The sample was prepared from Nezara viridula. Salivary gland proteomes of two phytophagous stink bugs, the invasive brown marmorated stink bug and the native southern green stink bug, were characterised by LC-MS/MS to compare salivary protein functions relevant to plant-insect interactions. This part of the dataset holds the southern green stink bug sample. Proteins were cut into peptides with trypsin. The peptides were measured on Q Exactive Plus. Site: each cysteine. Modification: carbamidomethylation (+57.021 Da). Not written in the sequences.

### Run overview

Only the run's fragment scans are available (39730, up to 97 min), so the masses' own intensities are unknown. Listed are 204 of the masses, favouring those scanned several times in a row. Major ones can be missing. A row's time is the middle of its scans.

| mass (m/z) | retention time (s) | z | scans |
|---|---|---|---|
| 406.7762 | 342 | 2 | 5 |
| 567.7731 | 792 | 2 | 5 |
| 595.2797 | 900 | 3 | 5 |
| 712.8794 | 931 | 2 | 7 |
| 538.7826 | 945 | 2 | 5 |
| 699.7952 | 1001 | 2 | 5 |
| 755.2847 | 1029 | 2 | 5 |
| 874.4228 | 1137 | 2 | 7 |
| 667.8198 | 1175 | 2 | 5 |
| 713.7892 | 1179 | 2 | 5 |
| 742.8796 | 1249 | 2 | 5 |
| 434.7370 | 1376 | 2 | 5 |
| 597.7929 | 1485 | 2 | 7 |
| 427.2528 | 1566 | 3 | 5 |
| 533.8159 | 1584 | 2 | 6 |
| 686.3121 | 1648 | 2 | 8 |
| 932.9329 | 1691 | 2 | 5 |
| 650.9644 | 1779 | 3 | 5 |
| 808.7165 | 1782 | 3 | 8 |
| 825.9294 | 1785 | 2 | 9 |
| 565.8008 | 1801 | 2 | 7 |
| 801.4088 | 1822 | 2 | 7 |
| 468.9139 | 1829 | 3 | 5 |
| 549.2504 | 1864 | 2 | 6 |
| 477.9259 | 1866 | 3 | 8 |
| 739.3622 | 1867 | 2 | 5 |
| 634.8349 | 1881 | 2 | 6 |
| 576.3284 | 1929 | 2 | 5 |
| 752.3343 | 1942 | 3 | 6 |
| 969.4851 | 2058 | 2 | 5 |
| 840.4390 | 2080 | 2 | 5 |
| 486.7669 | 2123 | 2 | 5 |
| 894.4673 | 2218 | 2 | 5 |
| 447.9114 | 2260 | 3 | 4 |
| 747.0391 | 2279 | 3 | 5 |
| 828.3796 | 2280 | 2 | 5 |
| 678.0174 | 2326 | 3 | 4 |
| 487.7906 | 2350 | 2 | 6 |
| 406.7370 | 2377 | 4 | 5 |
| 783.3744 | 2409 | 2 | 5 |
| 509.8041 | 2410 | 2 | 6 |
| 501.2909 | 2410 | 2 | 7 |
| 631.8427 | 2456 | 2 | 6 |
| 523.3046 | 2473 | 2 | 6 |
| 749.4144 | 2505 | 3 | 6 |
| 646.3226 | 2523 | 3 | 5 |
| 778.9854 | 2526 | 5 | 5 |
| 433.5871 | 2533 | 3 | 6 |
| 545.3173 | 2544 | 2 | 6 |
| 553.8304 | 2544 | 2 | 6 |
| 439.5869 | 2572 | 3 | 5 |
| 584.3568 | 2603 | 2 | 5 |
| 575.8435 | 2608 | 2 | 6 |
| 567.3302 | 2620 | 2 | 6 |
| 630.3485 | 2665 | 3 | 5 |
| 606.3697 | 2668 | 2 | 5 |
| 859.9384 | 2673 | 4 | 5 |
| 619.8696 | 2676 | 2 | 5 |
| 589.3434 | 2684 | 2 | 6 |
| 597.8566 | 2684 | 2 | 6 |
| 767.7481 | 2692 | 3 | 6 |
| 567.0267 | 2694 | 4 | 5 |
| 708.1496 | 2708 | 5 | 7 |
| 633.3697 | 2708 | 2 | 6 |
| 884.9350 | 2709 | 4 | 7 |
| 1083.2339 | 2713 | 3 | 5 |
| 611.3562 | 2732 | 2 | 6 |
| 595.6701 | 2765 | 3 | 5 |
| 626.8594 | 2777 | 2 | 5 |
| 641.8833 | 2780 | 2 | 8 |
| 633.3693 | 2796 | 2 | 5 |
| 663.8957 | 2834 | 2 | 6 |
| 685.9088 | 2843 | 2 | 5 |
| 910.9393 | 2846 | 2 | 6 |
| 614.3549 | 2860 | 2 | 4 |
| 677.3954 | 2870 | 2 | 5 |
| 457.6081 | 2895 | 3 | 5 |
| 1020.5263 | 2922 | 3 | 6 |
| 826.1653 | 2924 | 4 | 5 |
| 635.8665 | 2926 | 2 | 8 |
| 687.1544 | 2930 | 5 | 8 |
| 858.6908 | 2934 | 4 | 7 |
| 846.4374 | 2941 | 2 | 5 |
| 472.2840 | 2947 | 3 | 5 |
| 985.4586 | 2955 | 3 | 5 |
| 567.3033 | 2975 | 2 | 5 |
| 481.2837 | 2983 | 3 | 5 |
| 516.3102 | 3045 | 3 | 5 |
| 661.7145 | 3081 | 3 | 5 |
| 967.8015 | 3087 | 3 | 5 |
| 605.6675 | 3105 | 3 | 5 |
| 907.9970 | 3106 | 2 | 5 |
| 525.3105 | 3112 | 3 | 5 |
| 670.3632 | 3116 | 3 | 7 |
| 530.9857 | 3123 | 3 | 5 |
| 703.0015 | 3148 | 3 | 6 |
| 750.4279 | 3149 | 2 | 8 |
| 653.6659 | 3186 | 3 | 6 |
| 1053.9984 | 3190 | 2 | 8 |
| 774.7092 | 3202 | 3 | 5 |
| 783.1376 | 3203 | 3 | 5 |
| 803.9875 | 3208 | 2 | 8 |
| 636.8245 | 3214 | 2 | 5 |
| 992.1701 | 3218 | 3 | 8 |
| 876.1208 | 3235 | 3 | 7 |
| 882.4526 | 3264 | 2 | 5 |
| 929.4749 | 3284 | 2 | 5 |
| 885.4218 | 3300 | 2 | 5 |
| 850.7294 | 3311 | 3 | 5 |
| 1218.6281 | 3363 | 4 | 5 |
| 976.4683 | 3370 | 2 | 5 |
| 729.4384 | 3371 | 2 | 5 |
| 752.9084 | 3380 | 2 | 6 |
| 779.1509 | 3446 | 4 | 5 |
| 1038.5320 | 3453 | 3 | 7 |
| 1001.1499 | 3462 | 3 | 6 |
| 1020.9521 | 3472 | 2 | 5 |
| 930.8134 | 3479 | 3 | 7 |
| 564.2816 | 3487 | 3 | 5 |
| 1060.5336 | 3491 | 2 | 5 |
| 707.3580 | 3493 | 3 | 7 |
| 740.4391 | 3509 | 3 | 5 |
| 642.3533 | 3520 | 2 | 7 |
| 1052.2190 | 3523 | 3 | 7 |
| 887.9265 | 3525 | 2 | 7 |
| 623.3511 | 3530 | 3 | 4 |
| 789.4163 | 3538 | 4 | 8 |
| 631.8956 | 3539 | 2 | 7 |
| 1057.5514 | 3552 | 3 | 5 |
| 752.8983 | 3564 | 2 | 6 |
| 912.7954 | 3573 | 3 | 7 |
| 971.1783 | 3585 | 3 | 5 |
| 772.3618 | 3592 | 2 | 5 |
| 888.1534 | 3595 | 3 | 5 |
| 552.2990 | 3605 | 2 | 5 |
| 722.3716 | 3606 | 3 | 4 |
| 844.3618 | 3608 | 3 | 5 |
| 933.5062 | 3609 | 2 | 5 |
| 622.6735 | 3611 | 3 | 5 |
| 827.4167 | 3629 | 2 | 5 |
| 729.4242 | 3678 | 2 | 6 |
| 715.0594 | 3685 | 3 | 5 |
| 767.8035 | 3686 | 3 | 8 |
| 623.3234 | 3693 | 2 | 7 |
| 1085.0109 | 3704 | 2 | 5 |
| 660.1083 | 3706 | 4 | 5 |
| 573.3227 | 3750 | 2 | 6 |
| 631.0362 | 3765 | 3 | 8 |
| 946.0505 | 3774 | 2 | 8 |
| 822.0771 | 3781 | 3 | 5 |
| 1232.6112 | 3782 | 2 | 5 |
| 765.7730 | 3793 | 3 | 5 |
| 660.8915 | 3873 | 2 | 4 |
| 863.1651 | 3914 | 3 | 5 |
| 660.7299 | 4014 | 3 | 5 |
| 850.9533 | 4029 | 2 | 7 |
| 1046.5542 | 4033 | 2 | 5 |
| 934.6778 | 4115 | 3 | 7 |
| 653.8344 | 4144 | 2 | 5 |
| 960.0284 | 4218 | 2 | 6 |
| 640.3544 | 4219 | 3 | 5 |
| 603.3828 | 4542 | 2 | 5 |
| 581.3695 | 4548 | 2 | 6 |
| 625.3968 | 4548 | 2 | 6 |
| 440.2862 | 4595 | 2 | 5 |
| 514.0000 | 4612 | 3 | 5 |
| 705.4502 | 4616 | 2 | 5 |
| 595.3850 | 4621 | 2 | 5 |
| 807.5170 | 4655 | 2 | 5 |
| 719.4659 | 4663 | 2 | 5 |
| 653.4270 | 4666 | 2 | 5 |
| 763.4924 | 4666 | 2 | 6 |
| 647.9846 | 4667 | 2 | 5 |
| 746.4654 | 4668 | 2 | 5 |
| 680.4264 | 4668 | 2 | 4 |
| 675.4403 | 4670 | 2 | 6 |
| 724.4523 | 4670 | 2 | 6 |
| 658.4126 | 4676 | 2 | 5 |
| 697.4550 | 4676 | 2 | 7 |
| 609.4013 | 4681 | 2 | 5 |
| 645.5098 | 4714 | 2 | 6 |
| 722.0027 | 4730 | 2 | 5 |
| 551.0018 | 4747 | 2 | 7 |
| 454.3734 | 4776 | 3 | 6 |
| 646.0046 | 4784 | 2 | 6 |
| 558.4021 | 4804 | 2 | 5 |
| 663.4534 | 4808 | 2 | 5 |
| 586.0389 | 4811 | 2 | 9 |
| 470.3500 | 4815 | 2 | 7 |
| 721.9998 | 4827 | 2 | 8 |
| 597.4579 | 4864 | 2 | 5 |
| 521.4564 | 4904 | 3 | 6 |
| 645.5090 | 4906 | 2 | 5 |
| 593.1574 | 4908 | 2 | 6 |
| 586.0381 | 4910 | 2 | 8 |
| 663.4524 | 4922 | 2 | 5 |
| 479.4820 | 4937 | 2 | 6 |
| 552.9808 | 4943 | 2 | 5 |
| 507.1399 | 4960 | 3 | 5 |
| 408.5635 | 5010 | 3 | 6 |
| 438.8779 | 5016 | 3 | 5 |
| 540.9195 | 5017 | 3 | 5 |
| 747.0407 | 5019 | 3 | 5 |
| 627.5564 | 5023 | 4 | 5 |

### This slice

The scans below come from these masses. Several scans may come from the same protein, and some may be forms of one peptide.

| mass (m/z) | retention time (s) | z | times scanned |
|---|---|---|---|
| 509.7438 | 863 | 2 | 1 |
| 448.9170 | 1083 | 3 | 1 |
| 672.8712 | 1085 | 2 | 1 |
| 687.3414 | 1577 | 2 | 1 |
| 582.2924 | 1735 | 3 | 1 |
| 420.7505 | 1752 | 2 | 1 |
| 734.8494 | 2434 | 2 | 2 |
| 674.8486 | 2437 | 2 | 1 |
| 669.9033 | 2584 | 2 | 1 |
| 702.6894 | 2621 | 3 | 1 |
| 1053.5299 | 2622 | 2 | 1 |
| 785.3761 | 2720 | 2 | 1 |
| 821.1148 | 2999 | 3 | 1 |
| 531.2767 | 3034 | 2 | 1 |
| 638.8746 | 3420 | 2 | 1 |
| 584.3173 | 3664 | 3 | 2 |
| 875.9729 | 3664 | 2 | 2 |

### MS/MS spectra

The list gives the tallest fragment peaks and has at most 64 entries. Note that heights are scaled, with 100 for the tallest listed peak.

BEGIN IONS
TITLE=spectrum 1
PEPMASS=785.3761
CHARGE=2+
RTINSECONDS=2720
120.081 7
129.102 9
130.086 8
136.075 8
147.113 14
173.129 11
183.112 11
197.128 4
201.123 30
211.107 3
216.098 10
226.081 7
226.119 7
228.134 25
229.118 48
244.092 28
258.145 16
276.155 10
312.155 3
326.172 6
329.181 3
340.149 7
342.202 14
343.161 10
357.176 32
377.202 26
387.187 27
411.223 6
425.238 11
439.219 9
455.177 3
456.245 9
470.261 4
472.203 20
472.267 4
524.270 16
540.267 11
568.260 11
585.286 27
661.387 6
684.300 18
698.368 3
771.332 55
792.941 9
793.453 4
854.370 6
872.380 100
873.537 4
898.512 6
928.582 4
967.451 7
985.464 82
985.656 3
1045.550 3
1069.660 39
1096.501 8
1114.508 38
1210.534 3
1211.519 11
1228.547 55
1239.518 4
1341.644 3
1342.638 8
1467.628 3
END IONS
Candidate peptides:
#1 LDINELTSCFTEK: high
Source protein: Aminotransferase class I/classII large domain-containing protein (NEZAVI_LOCUS11388, A0A9P0HIX1)
Matched peaks: 120.081 is imm. F | 129.102 is y1-H2O | 130.086 is y1-NH3 | 147.113 is y1 | 201.123 is a2 | 211.107 is b2-H2O | 216.098 is internal NE-CO | 226.081 is internal NE-H2O | 228.134 is internal IN | 229.118 is b2 | 244.092 is internal NE | 258.145 is y2-H2O | 276.155 is y2 | 342.202 is b3 | 343.161 is internal DIN | 357.176 is internal INE | 377.202 is y3 | 439.219 is b4-NH3 | 456.245 is b4 | 470.261 is internal INEL | 472.203 is internal DINE | 524.270 is y4 | 568.260 is b5-NH3 | 585.286 is b5 | 684.300 is y5 | 698.368 is b6 | 771.332 is y6 | 854.370 is y7-H2O | 872.380 is y7 | 967.451 is y8-H2O | 985.464 is y8 | 1096.501 is y9-H2O | 1114.508 is y9 | 1210.534 is y10-H2O | 1211.519 is y10-NH3 | 1228.547 is y10 | 1341.644 is y11

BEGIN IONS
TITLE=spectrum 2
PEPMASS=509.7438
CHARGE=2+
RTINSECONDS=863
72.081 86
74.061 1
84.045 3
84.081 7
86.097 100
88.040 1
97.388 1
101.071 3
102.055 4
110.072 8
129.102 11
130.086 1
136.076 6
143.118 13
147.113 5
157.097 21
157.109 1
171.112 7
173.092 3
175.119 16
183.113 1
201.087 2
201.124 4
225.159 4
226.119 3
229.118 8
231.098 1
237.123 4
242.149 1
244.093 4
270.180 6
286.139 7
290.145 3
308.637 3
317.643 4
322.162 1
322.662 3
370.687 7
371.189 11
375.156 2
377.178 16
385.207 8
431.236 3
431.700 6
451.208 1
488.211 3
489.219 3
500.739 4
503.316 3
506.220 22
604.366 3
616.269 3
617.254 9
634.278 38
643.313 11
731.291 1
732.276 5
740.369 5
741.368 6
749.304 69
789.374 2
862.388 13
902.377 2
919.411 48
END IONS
Candidate peptides:
#1 VGLDQESDR: high
Source protein: Aminotransferase class I/classII large domain-containing protein (NEZAVI_LOCUS11388, A0A9P0HIX1)
Matched peaks: 72.081 is imm. V | 84.045 is imm. E-H2O | 86.097 is imm. L/I | 88.040 is imm. D | 101.071 is imm. Q | 102.055 is imm. E | 129.102 is a2 | 143.118 is internal GL-CO | 157.097 is b2 | 157.109 is y1-H2O | 171.112 is internal GL | 175.119 is y1 | 201.124 is internal LD-CO | 229.118 is internal LD | 244.093 is internal DQ | 270.180 is b3 | 286.139 is internal GLD | 290.145 is y2 | 308.637 is y5-H2O^2 | 317.643 is y5^2 | 375.156 is y6^2 | 377.178 is y3 | 385.207 is b4 | 431.700 is y7^2 | 451.208 is y8-H2O^2 | 488.211 is y4-H2O | 500.739 is p-H2O^2 | 506.220 is y4 | 616.269 is y5-H2O | 617.254 is y5-NH3 | 634.278 is y5 | 731.291 is y6-H2O | 732.276 is y6-NH3 | 749.304 is y6 | 862.388 is y7 | 902.377 is y8-NH3 | 919.411 is y8

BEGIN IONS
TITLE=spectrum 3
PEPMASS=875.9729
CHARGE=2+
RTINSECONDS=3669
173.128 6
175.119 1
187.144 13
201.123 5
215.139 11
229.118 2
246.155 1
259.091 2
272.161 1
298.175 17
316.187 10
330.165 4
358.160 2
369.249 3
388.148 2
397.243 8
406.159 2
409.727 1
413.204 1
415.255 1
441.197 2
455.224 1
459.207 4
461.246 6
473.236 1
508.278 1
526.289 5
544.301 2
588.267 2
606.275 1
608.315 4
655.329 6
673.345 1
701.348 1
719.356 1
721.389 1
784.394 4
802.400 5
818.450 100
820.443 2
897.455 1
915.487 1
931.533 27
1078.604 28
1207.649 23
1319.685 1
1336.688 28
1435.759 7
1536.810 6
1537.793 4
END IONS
Candidate peptides:
#1 TLTVEEFLPIFSQAR: high
Source protein: Myosin light chain alkali (NEZAVI_LOCUS14005, A0A9P0HQJ9)
Matched peaks: 173.128 is internal TV-CO | 175.119 is y1 | 187.144 is a2 | 201.123 is internal TV | 215.139 is b2 | 229.118 is internal VE | 246.155 is y2 | 259.091 is internal EE | 298.175 is b3-H2O | 316.187 is b3 | 330.165 is internal TVE | 358.160 is internal VEE | 388.148 is internal EEF-H2O | 397.243 is b4-H2O | 406.159 is internal EEF | 409.727 is y7^2 | 415.255 is b4 | 459.207 is internal TVEE | 461.246 is y4 | 526.289 is b5-H2O | 544.301 is b5 | 608.315 is y5 | 655.329 is b6-H2O | 673.345 is b6 | 802.400 is b7-H2O | 818.450 is y7 | 915.487 is b8-H2O | 931.533 is y8 | 1078.604 is y9 | 1207.649 is y10 | 1336.688 is y11 | 1435.759 is y12 | 1536.810 is y13

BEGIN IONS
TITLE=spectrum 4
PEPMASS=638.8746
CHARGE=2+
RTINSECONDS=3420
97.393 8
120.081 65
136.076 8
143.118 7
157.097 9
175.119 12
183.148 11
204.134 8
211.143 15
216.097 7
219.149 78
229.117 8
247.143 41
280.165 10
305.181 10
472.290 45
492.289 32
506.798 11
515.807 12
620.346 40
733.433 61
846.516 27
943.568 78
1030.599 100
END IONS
Candidate peptides:
#1 VFSPLLQGLFR: high
Source protein: Ubiquitin conjugation factor E4 B (NEZAVI_LOCUS13781, A0A9P0MV62)
Matched peaks: 120.081 is imm. F | 175.119 is y1 | 183.148 is internal PL-CO | 211.143 is internal PL | 219.149 is a2 | 247.143 is b2 | 472.290 is y8^2 | 492.289 is y4 | 506.798 is y9-H2O^2 | 515.807 is y9^2 | 620.346 is y5 | 733.433 is y6 | 846.516 is y7 | 943.568 is y8 | 1030.599 is y9

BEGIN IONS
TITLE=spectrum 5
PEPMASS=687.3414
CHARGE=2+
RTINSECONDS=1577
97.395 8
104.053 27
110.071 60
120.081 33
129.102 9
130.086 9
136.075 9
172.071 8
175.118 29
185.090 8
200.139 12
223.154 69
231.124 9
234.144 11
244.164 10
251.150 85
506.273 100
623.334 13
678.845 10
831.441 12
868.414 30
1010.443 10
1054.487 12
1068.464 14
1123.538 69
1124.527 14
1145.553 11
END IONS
Candidate peptides:
#1 HLLNSSTDPFSR: medium
Source protein: Ubiquitin conjugation factor E4 B (NEZAVI_LOCUS13781, A0A9P0MV62), if the peptide is right
Matched peaks: 110.071 is imm. H | 120.081 is imm. F | 175.118 is y1 | 223.154 is a2 | 251.150 is b2 | 506.273 is y4 | 868.414 is b8 | 1010.443 is y9 | 1123.538 is y10

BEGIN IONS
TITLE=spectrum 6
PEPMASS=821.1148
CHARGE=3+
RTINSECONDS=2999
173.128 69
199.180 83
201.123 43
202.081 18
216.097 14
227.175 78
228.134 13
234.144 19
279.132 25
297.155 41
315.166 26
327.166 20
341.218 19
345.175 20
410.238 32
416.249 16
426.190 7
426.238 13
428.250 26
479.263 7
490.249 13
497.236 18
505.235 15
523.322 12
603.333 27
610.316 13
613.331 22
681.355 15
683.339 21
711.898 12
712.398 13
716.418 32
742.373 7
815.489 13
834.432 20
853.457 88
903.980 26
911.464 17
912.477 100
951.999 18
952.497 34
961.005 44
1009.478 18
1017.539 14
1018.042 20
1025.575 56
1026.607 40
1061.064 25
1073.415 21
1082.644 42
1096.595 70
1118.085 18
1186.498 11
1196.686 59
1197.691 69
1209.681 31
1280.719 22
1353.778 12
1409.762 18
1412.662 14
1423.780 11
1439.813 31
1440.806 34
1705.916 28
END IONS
Candidate peptides:
#1 ILNSINTPAQEAIAIGLEHEISK: high
Source protein: Aminotransferase class I/classII large domain-containing protein (NEZAVI_LOCUS11388, A0A9P0HIX1)
Matched peaks: 173.128 is internal SI-CO | 199.180 is a2 | 201.123 is internal SI | 202.081 is internal NS | 216.097 is internal NT | 227.175 is b2 | 228.134 is internal LN | 234.144 is y2 | 297.155 is internal PAQ | 315.166 is internal LNS | 341.218 is b3 | 410.238 is b4-H2O | 428.250 is b4 | 497.236 is internal PAQEA | 523.322 is b5-H2O | 610.316 is internal PAQEAI | 613.331 is y5 | 742.373 is y6 | 853.457 is y16^2 | 903.980 is y17^2 | 912.477 is y8 | 951.999 is y18-H2O^2 | 952.497 is y18-NH3^2 | 961.005 is y18^2 | 1017.539 is y19^2 | 1018.042 is y19^2 13C | 1061.064 is y20^2 | 1096.595 is y10 | 1118.085 is y21^2 | 1209.681 is y11 | 1280.719 is y12 | 1409.762 is y13 | 1705.916 is y16

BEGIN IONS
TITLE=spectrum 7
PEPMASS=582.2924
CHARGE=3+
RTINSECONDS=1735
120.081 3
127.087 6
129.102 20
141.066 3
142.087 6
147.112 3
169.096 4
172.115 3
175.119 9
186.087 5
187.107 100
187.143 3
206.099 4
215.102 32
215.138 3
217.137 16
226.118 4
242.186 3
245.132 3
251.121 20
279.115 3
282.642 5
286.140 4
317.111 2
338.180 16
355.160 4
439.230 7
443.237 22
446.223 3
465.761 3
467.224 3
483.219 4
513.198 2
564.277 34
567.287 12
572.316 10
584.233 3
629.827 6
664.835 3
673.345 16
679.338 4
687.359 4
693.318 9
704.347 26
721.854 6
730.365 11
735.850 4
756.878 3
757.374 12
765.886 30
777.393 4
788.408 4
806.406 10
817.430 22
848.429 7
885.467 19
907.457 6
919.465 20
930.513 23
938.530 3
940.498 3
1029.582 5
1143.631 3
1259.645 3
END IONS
Candidate peptides:
#1 DVANSDNVLLHQYTR: high
Source protein: Aminotransferase class I/classII large domain-containing protein (NEZAVI_LOCUS11388, A0A9P0HIX1)
Matched peaks: 175.119 is y1 | 186.087 is internal AN | 187.107 is a2 | 215.102 is b2 | 286.140 is b3 | 317.111 is internal NSD | 439.230 is y3 | 465.761 is y7^2 | 567.287 is y4 | 572.316 is y9^2 | 584.233 is b6-H2O | 629.827 is y10^2 | 664.835 is y11-NH3^2 | 673.345 is y11^2 | 704.347 is y5 | 721.854 is y12-NH3^2 | 730.365 is y12^2 | 756.878 is y13-H2O^2 | 757.374 is y13-NH3^2 | 765.886 is y13^2 | 817.430 is y6 | 930.513 is y7 | 1029.582 is y8 | 1143.631 is y9

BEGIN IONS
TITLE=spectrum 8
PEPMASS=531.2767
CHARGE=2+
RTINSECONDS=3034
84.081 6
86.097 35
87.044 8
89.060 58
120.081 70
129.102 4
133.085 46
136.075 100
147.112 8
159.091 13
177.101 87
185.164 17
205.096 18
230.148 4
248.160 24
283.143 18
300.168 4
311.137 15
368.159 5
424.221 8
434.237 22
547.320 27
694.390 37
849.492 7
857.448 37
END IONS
Candidate peptides:
#1 GFYFLWTK: high
Source protein: Transmembrane protein 208 (NEZAVI_LOCUS1001, A0A9P0E932)
Matched peaks: 84.081 is imm. K-NH3 | 86.097 is imm. L/I | 120.081 is imm. F | 129.102 is y1-H2O | 136.075 is imm. Y | 147.112 is y1 | 159.091 is imm. W | 177.101 is a2 | 205.096 is b2 | 230.148 is y2-H2O | 248.160 is y2 | 283.143 is internal FY-CO | 300.168 is internal LW | 311.137 is internal FY | 368.159 is b3 | 424.221 is internal YFL | 434.237 is y3 | 547.320 is y4 | 694.390 is y5 | 857.448 is y6

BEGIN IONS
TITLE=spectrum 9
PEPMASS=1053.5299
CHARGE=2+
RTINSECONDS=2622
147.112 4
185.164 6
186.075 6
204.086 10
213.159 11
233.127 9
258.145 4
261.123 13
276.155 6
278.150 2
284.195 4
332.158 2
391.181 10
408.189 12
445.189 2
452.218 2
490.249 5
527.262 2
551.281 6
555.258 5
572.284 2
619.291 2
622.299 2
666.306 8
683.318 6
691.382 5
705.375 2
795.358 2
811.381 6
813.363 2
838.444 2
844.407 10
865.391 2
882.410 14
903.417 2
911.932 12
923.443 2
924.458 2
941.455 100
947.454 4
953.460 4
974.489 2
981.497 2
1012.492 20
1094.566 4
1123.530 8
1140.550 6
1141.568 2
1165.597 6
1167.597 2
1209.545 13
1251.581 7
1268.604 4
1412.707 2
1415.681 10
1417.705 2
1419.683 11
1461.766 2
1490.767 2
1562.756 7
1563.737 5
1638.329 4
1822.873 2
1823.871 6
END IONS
Candidate peptides:
#1 VLAPYFFQQAPPQEVDEK: high
Source protein: Transmembrane protein 208 (NEZAVI_LOCUS1001, A0A9P0E932)
Matched peaks: 147.112 is y1 | 185.164 is a2 | 213.159 is b2 | 233.127 is internal PY-CO | 258.145 is y2-H2O | 261.123 is internal PY | 276.155 is y2 | 284.195 is b3 | 332.158 is internal APY | 391.181 is y3 | 408.189 is internal PYF | 490.249 is y4 | 551.281 is internal PPQEV | 555.258 is internal PYFF | 619.291 is y5 | 666.306 is internal PPQEVD | 683.318 is internal PYFFQ | 691.382 is b6 | 811.381 is internal PYFFQQ | 838.444 is b7 | 844.407 is y7 | 903.417 is y15-NH3^2 | 911.932 is y15^2 | 923.443 is y8-H2O | 941.455 is y8 | 947.454 is y16^2 | 1012.492 is y9 | 1094.566 is b9 | 1123.530 is y10-NH3 | 1140.550 is y10 | 1165.597 is b10 | 1251.581 is y11-NH3 | 1268.604 is y11 | 1415.681 is y12 | 1562.756 is y13 | 1822.873 is y15

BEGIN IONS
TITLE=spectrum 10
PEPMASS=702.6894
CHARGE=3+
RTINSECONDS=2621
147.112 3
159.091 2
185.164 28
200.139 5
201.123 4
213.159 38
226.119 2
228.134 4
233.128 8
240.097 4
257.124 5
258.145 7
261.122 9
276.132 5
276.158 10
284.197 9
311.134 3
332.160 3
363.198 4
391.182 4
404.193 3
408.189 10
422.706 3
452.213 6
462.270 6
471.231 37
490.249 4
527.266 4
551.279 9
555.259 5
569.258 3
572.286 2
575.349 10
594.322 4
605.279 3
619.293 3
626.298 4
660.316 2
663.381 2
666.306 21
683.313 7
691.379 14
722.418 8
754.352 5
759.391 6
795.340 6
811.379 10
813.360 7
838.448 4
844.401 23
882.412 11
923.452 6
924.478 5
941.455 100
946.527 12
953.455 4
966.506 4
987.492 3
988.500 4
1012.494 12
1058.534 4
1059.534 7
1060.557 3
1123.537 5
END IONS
The same neutral mass as scan 9, in a different charge state and at about the same time. Shared peaks include that scan's y1, y2, y3, y4, y5, y7, y8 and y9.
Candidate peptides:
#1 VLAPYFFQQAPPQEVDEK: high
Source protein: Transmembrane protein 208 (NEZAVI_LOCUS1001, A0A9P0E932)
Matched peaks: 147.112 is y1 | 185.164 is a2 | 213.159 is b2 | 226.119 is internal PQ | 233.128 is internal PY-CO | 257.124 is internal QQ | 258.145 is y2-H2O | 261.122 is internal PY | 276.132 is internal FQ | 276.158 is y2 | 284.197 is b3 | 332.160 is internal APY | 391.182 is y3 | 404.193 is internal FQQ | 408.189 is internal PYF | 422.706 is y7^2 | 452.213 is internal PPQE | 471.231 is y8^2 | 490.249 is y4 | 551.279 is internal PPQEV | 555.259 is internal PYFF | 569.258 is internal PQEVD | 619.293 is y5 | 626.298 is y11-NH3^2 | 663.381 is a6 | 666.306 is internal PPQEVD | 683.313 is internal PYFFQ | 691.379 is b6 | 811.379 is internal PYFFQQ | 838.448 is b7 | 844.401 is y7 | 923.452 is y8-H2O | 941.455 is y8 | 966.506 is b8 | 1012.494 is y9
Further peaks fit a co-eluting peptide: KTESVDVLDAVGSNIIVSTR, charge 3, m/z 701.71; its peaks: 363.198 is y3 | 575.349 is y5 | 660.316 is b6 | 759.391 is b7 | 946.527 is y9 | 987.492 is b9 | 1058.534 is b10

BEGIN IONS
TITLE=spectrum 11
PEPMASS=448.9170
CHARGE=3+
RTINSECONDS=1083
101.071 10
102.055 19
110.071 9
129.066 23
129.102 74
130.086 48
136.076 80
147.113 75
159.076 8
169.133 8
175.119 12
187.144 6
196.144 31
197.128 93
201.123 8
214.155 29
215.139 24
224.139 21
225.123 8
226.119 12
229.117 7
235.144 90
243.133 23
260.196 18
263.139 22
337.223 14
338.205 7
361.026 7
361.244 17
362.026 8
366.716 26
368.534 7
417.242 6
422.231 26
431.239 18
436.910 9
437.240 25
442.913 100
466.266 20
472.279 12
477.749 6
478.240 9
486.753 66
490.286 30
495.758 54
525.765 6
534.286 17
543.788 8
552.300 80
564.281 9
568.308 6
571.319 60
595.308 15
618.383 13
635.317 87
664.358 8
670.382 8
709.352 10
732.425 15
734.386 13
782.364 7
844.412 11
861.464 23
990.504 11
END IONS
Candidate peptides:
#1 QILEENKETLK: high
Source protein: Transmembrane protein 208 (NEZAVI_LOCUS1001, A0A9P0E932)
Matched peaks: 101.071 is a1 | 102.055 is imm. E | 129.102 is y1-H2O | 130.086 is y1-NH3 | 147.113 is y1 | 187.144 is internal TL-CO | 197.128 is internal TL-H2O | 214.155 is a2 | 215.139 is internal TL | 224.139 is b2-H2O | 225.123 is b2-NH3 | 243.133 is internal LE | 260.196 is y2 | 337.223 is b3-H2O | 338.205 is b3-NH3 | 361.244 is y3 | 366.716 is y6^2 | 368.534 is y9^3 | 422.231 is y7-H2O^2 | 431.239 is y7^2 | 442.913 is p-H2O^3 | 466.266 is b4-H2O | 472.279 is y4-H2O | 486.753 is y8-H2O^2 | 490.286 is y4 | 495.758 is y8^2 | 543.788 is y9-NH3^2 | 552.300 is y9^2 | 595.308 is b5-H2O | 618.383 is y5 | 709.352 is b6-H2O | 732.425 is y6 | 861.464 is y7 | 990.504 is y8

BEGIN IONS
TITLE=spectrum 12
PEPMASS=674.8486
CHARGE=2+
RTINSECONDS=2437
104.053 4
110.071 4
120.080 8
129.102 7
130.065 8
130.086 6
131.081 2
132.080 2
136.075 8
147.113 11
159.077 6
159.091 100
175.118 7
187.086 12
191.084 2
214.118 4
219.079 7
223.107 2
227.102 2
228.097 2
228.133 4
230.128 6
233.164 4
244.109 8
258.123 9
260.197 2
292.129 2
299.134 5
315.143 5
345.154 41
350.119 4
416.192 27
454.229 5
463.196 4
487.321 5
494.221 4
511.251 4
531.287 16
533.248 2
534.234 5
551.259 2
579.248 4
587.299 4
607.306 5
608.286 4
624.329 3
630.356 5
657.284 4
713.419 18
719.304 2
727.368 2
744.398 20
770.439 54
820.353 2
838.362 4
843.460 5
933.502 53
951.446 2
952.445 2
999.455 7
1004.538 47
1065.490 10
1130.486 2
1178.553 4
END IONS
Candidate peptides:
#1 TGWAYGPENLIK: high
Source protein: Aminotransferase class I/classII large domain-containing protein (NEZAVI_LOCUS11388, A0A9P0HIX1)
Matched peaks: 129.102 is y1-H2O | 130.086 is y1-NH3 | 131.081 is a2 | 136.075 is imm. Y | 147.113 is y1 | 159.077 is b2 | 159.091 is imm. W | 227.102 is internal PE | 228.133 is internal NL | 230.128 is internal WA-CO | 244.109 is internal GW | 258.123 is internal WA | 260.197 is y2 | 292.129 is internal AYG | 315.143 is internal GWA | 345.154 is b3 | 416.192 is b4 | 454.229 is internal PENL | 487.321 is y4 | 551.259 is a5 | 579.248 is b5 | 587.299 is y10-NH3^2 | 624.329 is y11^2 | 713.419 is y6 | 770.439 is y7 | 933.502 is y8 | 1004.538 is y9
Further peaks fit a co-eluting peptide: ENNHLETLNLVNVGLADR, charge 3, m/z 674.35; its peaks: 175.118 is y1 | 531.287 is y5 | 630.356 is y6 | 744.398 is y7 | 838.362 is b7 | 951.446 is b8 | 1065.490 is b9

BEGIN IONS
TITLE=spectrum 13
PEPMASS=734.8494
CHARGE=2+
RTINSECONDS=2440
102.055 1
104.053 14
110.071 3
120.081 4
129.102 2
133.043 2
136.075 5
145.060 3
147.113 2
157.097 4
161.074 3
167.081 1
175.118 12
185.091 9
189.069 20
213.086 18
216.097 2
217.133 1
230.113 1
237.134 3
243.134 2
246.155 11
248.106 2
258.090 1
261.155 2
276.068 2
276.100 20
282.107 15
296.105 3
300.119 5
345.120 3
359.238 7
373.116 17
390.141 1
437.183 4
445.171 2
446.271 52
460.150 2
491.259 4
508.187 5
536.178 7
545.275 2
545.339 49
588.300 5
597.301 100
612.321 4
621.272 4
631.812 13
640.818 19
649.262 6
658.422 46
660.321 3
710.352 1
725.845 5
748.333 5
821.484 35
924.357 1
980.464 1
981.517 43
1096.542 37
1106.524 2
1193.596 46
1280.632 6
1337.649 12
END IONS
Candidate peptides:
#1 MGSPDCYLVSLAR: high
Source protein: Aminotransferase class I/classII large domain-containing protein (NEZAVI_LOCUS11388, A0A9P0HIX1)
Matched peaks: 104.053 is imm. M | 133.043 is imm. C(cam) | 136.075 is imm. Y | 145.060 is internal GS | 157.097 is internal SP-CO | 161.074 is a2 | 167.081 is internal SP-H2O | 175.118 is y1 | 185.091 is internal SP | 189.069 is b2 | 213.086 is internal PD | 246.155 is y2 | 248.106 is a3 | 258.090 is b3-H2O | 276.100 is b3 | 282.107 is internal SPD-H2O | 300.119 is internal SPD | 359.238 is y3 | 373.116 is internal PDC | 437.183 is internal CYL | 446.271 is y4 | 460.150 is internal SPDC | 491.259 is y8^2 | 536.178 is internal PDCY | 545.339 is y5 | 588.300 is y10-H2O^2 | 597.301 is y10^2 | 631.812 is y11-H2O^2 | 640.818 is y11^2 | 649.262 is internal PDCYL | 658.422 is y6 | 660.321 is y12-H2O^2 | 725.845 is p-H2O^2 | 748.333 is internal PDCYLV | 821.484 is y7 | 924.357 is b8 | 981.517 is y8 | 1096.542 is y9 | 1193.596 is y10 | 1280.632 is y11 | 1337.649 is y12

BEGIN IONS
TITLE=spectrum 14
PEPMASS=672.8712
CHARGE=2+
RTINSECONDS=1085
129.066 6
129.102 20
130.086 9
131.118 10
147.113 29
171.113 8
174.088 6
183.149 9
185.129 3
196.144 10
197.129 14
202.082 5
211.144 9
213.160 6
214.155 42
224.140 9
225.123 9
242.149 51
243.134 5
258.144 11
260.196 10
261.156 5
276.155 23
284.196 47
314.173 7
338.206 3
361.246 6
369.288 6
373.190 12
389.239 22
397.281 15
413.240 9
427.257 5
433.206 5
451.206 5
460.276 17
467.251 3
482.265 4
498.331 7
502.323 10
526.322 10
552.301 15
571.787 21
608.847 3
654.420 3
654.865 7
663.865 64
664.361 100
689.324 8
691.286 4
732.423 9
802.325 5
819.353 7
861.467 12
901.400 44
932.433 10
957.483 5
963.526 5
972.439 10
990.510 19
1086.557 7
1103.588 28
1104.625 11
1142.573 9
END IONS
Same neutral mass as scan 11, at another charge and at about the same time. Shared peaks include scan 11's y1, y2, y3, y6, y7, y8 and y9^2.
Candidate peptides:
#1 QILEENKETLK: high
Source protein: Transmembrane protein 208 (NEZAVI_LOCUS1001, A0A9P0E932)
Matched peaks: 129.102 is y1-H2O | 130.086 is y1-NH3 | 147.113 is y1 | 214.155 is a2 | 224.140 is b2-H2O | 225.123 is b2-NH3 | 242.149 is b2 | 243.134 is internal LE | 258.144 is internal KE | 260.196 is y2 | 338.206 is b3-NH3 | 361.246 is y3 | 467.251 is b4-NH3 | 552.301 is y9^2 | 608.847 is y10^2 | 663.865 is p-H2O^2 | 664.361 is p-NH3^2 | 732.423 is y6 | 861.467 is y7 | 990.510 is y8 | 1086.557 is y9-NH3 | 1103.588 is y9
Further peaks fit a co-eluting peptide: IQMAPDSGGTPDR, charge 2, m/z 672.81; its peaks: 373.190 is b3 | 689.324 is y7 | 901.400 is y9 | 972.439 is y10

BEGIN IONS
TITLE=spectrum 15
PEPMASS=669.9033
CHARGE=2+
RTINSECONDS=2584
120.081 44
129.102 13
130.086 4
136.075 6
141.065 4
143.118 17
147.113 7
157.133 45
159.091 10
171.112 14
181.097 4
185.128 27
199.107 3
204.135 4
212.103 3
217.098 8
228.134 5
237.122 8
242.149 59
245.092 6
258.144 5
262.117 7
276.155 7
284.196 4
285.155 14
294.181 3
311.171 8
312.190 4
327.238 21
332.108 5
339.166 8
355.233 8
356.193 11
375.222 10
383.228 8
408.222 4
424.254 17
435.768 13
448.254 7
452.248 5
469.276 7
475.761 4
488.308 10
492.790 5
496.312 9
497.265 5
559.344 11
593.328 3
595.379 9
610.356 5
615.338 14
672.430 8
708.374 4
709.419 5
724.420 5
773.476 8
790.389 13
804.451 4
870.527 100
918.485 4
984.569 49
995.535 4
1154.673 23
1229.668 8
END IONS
Candidate peptides:
#1 ALGLNPTLALVEK: high
Source protein: Myosin light chain alkali (NEZAVI_LOCUS14005, A0A9P0HQJ9)
Matched peaks: 129.102 is y1-H2O | 130.086 is y1-NH3 | 143.118 is internal LG-CO | 147.113 is y1 | 157.133 is a2 | 171.112 is internal LG | 181.097 is internal PT-H2O | 185.128 is b2 | 199.107 is internal PT | 212.103 is internal NP | 228.134 is internal LN | 242.149 is b3 | 258.144 is y2-H2O | 276.155 is y2 | 284.196 is internal LGL | 285.155 is internal GLN | 294.181 is internal PTL-H2O | 312.190 is internal PTL | 327.238 is a4 | 355.233 is b4 | 375.222 is y3 | 383.228 is internal PTLA | 435.768 is y8^2 | 452.248 is b5-NH3 | 469.276 is b5 | 488.308 is y4 | 492.790 is y9^2 | 496.312 is internal PTLAL | 559.344 is y5 | 595.379 is internal PTLALV | 672.430 is y6 | 773.476 is y7 | 870.527 is y8 | 984.569 is y9 | 1154.673 is y11
Further peaks fit a co-eluting peptide: FNSEDWPTIKPNMPFGK, charge 3, m/z 669.99; its peaks: 204.135 is y2 | 262.117 is b2 | 448.254 is y4 | 790.389 is y7 | 918.485 is y8 | 1229.668 is y11

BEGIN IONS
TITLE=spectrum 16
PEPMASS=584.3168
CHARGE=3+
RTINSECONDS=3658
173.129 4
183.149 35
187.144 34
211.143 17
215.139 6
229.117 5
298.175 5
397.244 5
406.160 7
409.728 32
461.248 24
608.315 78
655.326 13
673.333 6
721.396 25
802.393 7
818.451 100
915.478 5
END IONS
The same neutral mass as scan 3, at another charge and at about the same time. Recurring here: that scan's b2, b6, y4, y5, y7 and y7^2.
Candidate peptides:
#1 TLTVEEFLPIFSQAR: fairly high
Source protein: Myosin light chain alkali (NEZAVI_LOCUS14005, A0A9P0HQJ9)
Matched peaks: 183.149 is internal LP-CO | 187.144 is a2 | 211.143 is internal LP | 215.139 is b2 | 229.117 is internal VE | 298.175 is b3-H2O | 397.244 is b4-H2O | 406.160 is internal EEF | 409.728 is y7^2 | 461.248 is y4 | 608.315 is y5 | 655.326 is b6-H2O | 673.333 is b6 | 721.396 is y6 | 802.393 is b7-H2O | 818.451 is y7 | 915.478 is b8-H2O

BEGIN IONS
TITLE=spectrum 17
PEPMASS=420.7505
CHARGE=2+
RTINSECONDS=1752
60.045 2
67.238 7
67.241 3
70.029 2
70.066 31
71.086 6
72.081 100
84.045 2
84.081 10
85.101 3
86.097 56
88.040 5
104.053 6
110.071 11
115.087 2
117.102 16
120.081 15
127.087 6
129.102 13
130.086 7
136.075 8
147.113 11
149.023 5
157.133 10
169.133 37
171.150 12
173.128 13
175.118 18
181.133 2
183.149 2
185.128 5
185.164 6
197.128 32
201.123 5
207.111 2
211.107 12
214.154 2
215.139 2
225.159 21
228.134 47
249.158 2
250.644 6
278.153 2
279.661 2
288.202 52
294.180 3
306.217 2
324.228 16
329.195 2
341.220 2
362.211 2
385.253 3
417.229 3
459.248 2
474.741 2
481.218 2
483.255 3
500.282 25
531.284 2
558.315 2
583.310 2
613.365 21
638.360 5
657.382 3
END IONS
Candidate peptides:
#1 VQLPDLR: low
Source protein: PH domain-containing protein (NEZAVI_LOCUS3927, A0A9P0H0W2), if the peptide is right
Matched peaks: 70.066 is imm. P | 72.081 is imm. V | 84.045 is imm. Q-NH3 | 86.097 is imm. L/I | 88.040 is imm. D | 175.118 is y1 | 211.107 is b2-NH3 | 228.134 is b2 | 250.644 is y4^2 | 288.202 is y2 | 341.220 is b3 | 362.211 is y6-H2O^2 | 483.255 is y4-NH3 | 500.282 is y4 | 613.365 is y5

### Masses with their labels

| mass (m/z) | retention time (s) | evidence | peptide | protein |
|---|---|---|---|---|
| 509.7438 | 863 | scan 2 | VGLDQESDR | Aminotransferase class I/classII large domain-containing protein (A0A9P0HIX1) |
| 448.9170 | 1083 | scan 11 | QILEENKETLK | Transmembrane protein 208 (A0A9P0E932) |
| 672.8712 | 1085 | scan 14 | QILEENKETLK | Transmembrane protein 208 (A0A9P0E932) |
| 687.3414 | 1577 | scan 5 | HLLNSSTDPFSR (uncertain) | Ubiquitin conjugation factor E4 B (A0A9P0MV62), if the peptide is right |
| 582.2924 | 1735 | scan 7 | DVANSDNVLLHQYTR | Aminotransferase class I/classII large domain-containing protein (A0A9P0HIX1) |
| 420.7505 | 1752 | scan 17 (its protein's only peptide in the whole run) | VQLPDLR (uncertain) | PH domain-containing protein (A0A9P0H0W2), if the peptide is right (rests on one peptide) |
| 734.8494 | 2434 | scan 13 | MGSPDCYLVSLAR | Aminotransferase class I/classII large domain-containing protein (A0A9P0HIX1) |
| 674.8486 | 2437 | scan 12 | TGWAYGPENLIK | Aminotransferase class I/classII large domain-containing protein (A0A9P0HIX1) |
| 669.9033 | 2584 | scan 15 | ALGLNPTLALVEK | Myosin light chain alkali (A0A9P0HQJ9) |
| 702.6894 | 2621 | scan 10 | VLAPYFFQQAPPQEVDEK | Transmembrane protein 208 (A0A9P0E932) |
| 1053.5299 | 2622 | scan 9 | VLAPYFFQQAPPQEVDEK | Transmembrane protein 208 (A0A9P0E932) |
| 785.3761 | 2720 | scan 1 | LDINELTSCFTEK | Aminotransferase class I/classII large domain-containing protein (A0A9P0HIX1) |
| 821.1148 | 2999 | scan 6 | ILNSINTPAQEAIAIGLEHEISK | Aminotransferase class I/classII large domain-containing protein (A0A9P0HIX1) |
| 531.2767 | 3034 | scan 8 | GFYFLWTK | Transmembrane protein 208 (A0A9P0E932) |
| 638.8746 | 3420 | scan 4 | VFSPLLQGLFR | Ubiquitin conjugation factor E4 B (A0A9P0MV62) |
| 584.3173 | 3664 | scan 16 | TLTVEEFLPIFSQAR | Myosin light chain alkali (A0A9P0HQJ9) |
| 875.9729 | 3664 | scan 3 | TLTVEEFLPIFSQAR | Myosin light chain alkali (A0A9P0HQJ9) |

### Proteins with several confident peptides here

- Scans 1, 2, 6, 7, 12 and 13: 6 peptides of Aminotransferase class I/classII large domain-containing protein (NEZAVI_LOCUS11388, A0A9P0HIX1). These scans cover residues 86-100, 195-207, 289-300, 309-344 and 384-392 of its 456 residues.
- Scans 3, 15 and 16: 2 peptides of Myosin light chain alkali (NEZAVI_LOCUS14005, A0A9P0HQJ9). These scans cover residues 38-50 and 61-75 of its 176 residues.
- Scans 8, 9, 10, 11 and 14: 3 peptides of Transmembrane protein 208 (NEZAVI_LOCUS1001, A0A9P0E932). These scans cover residues 15-25 and 133-158 of its 170 residues.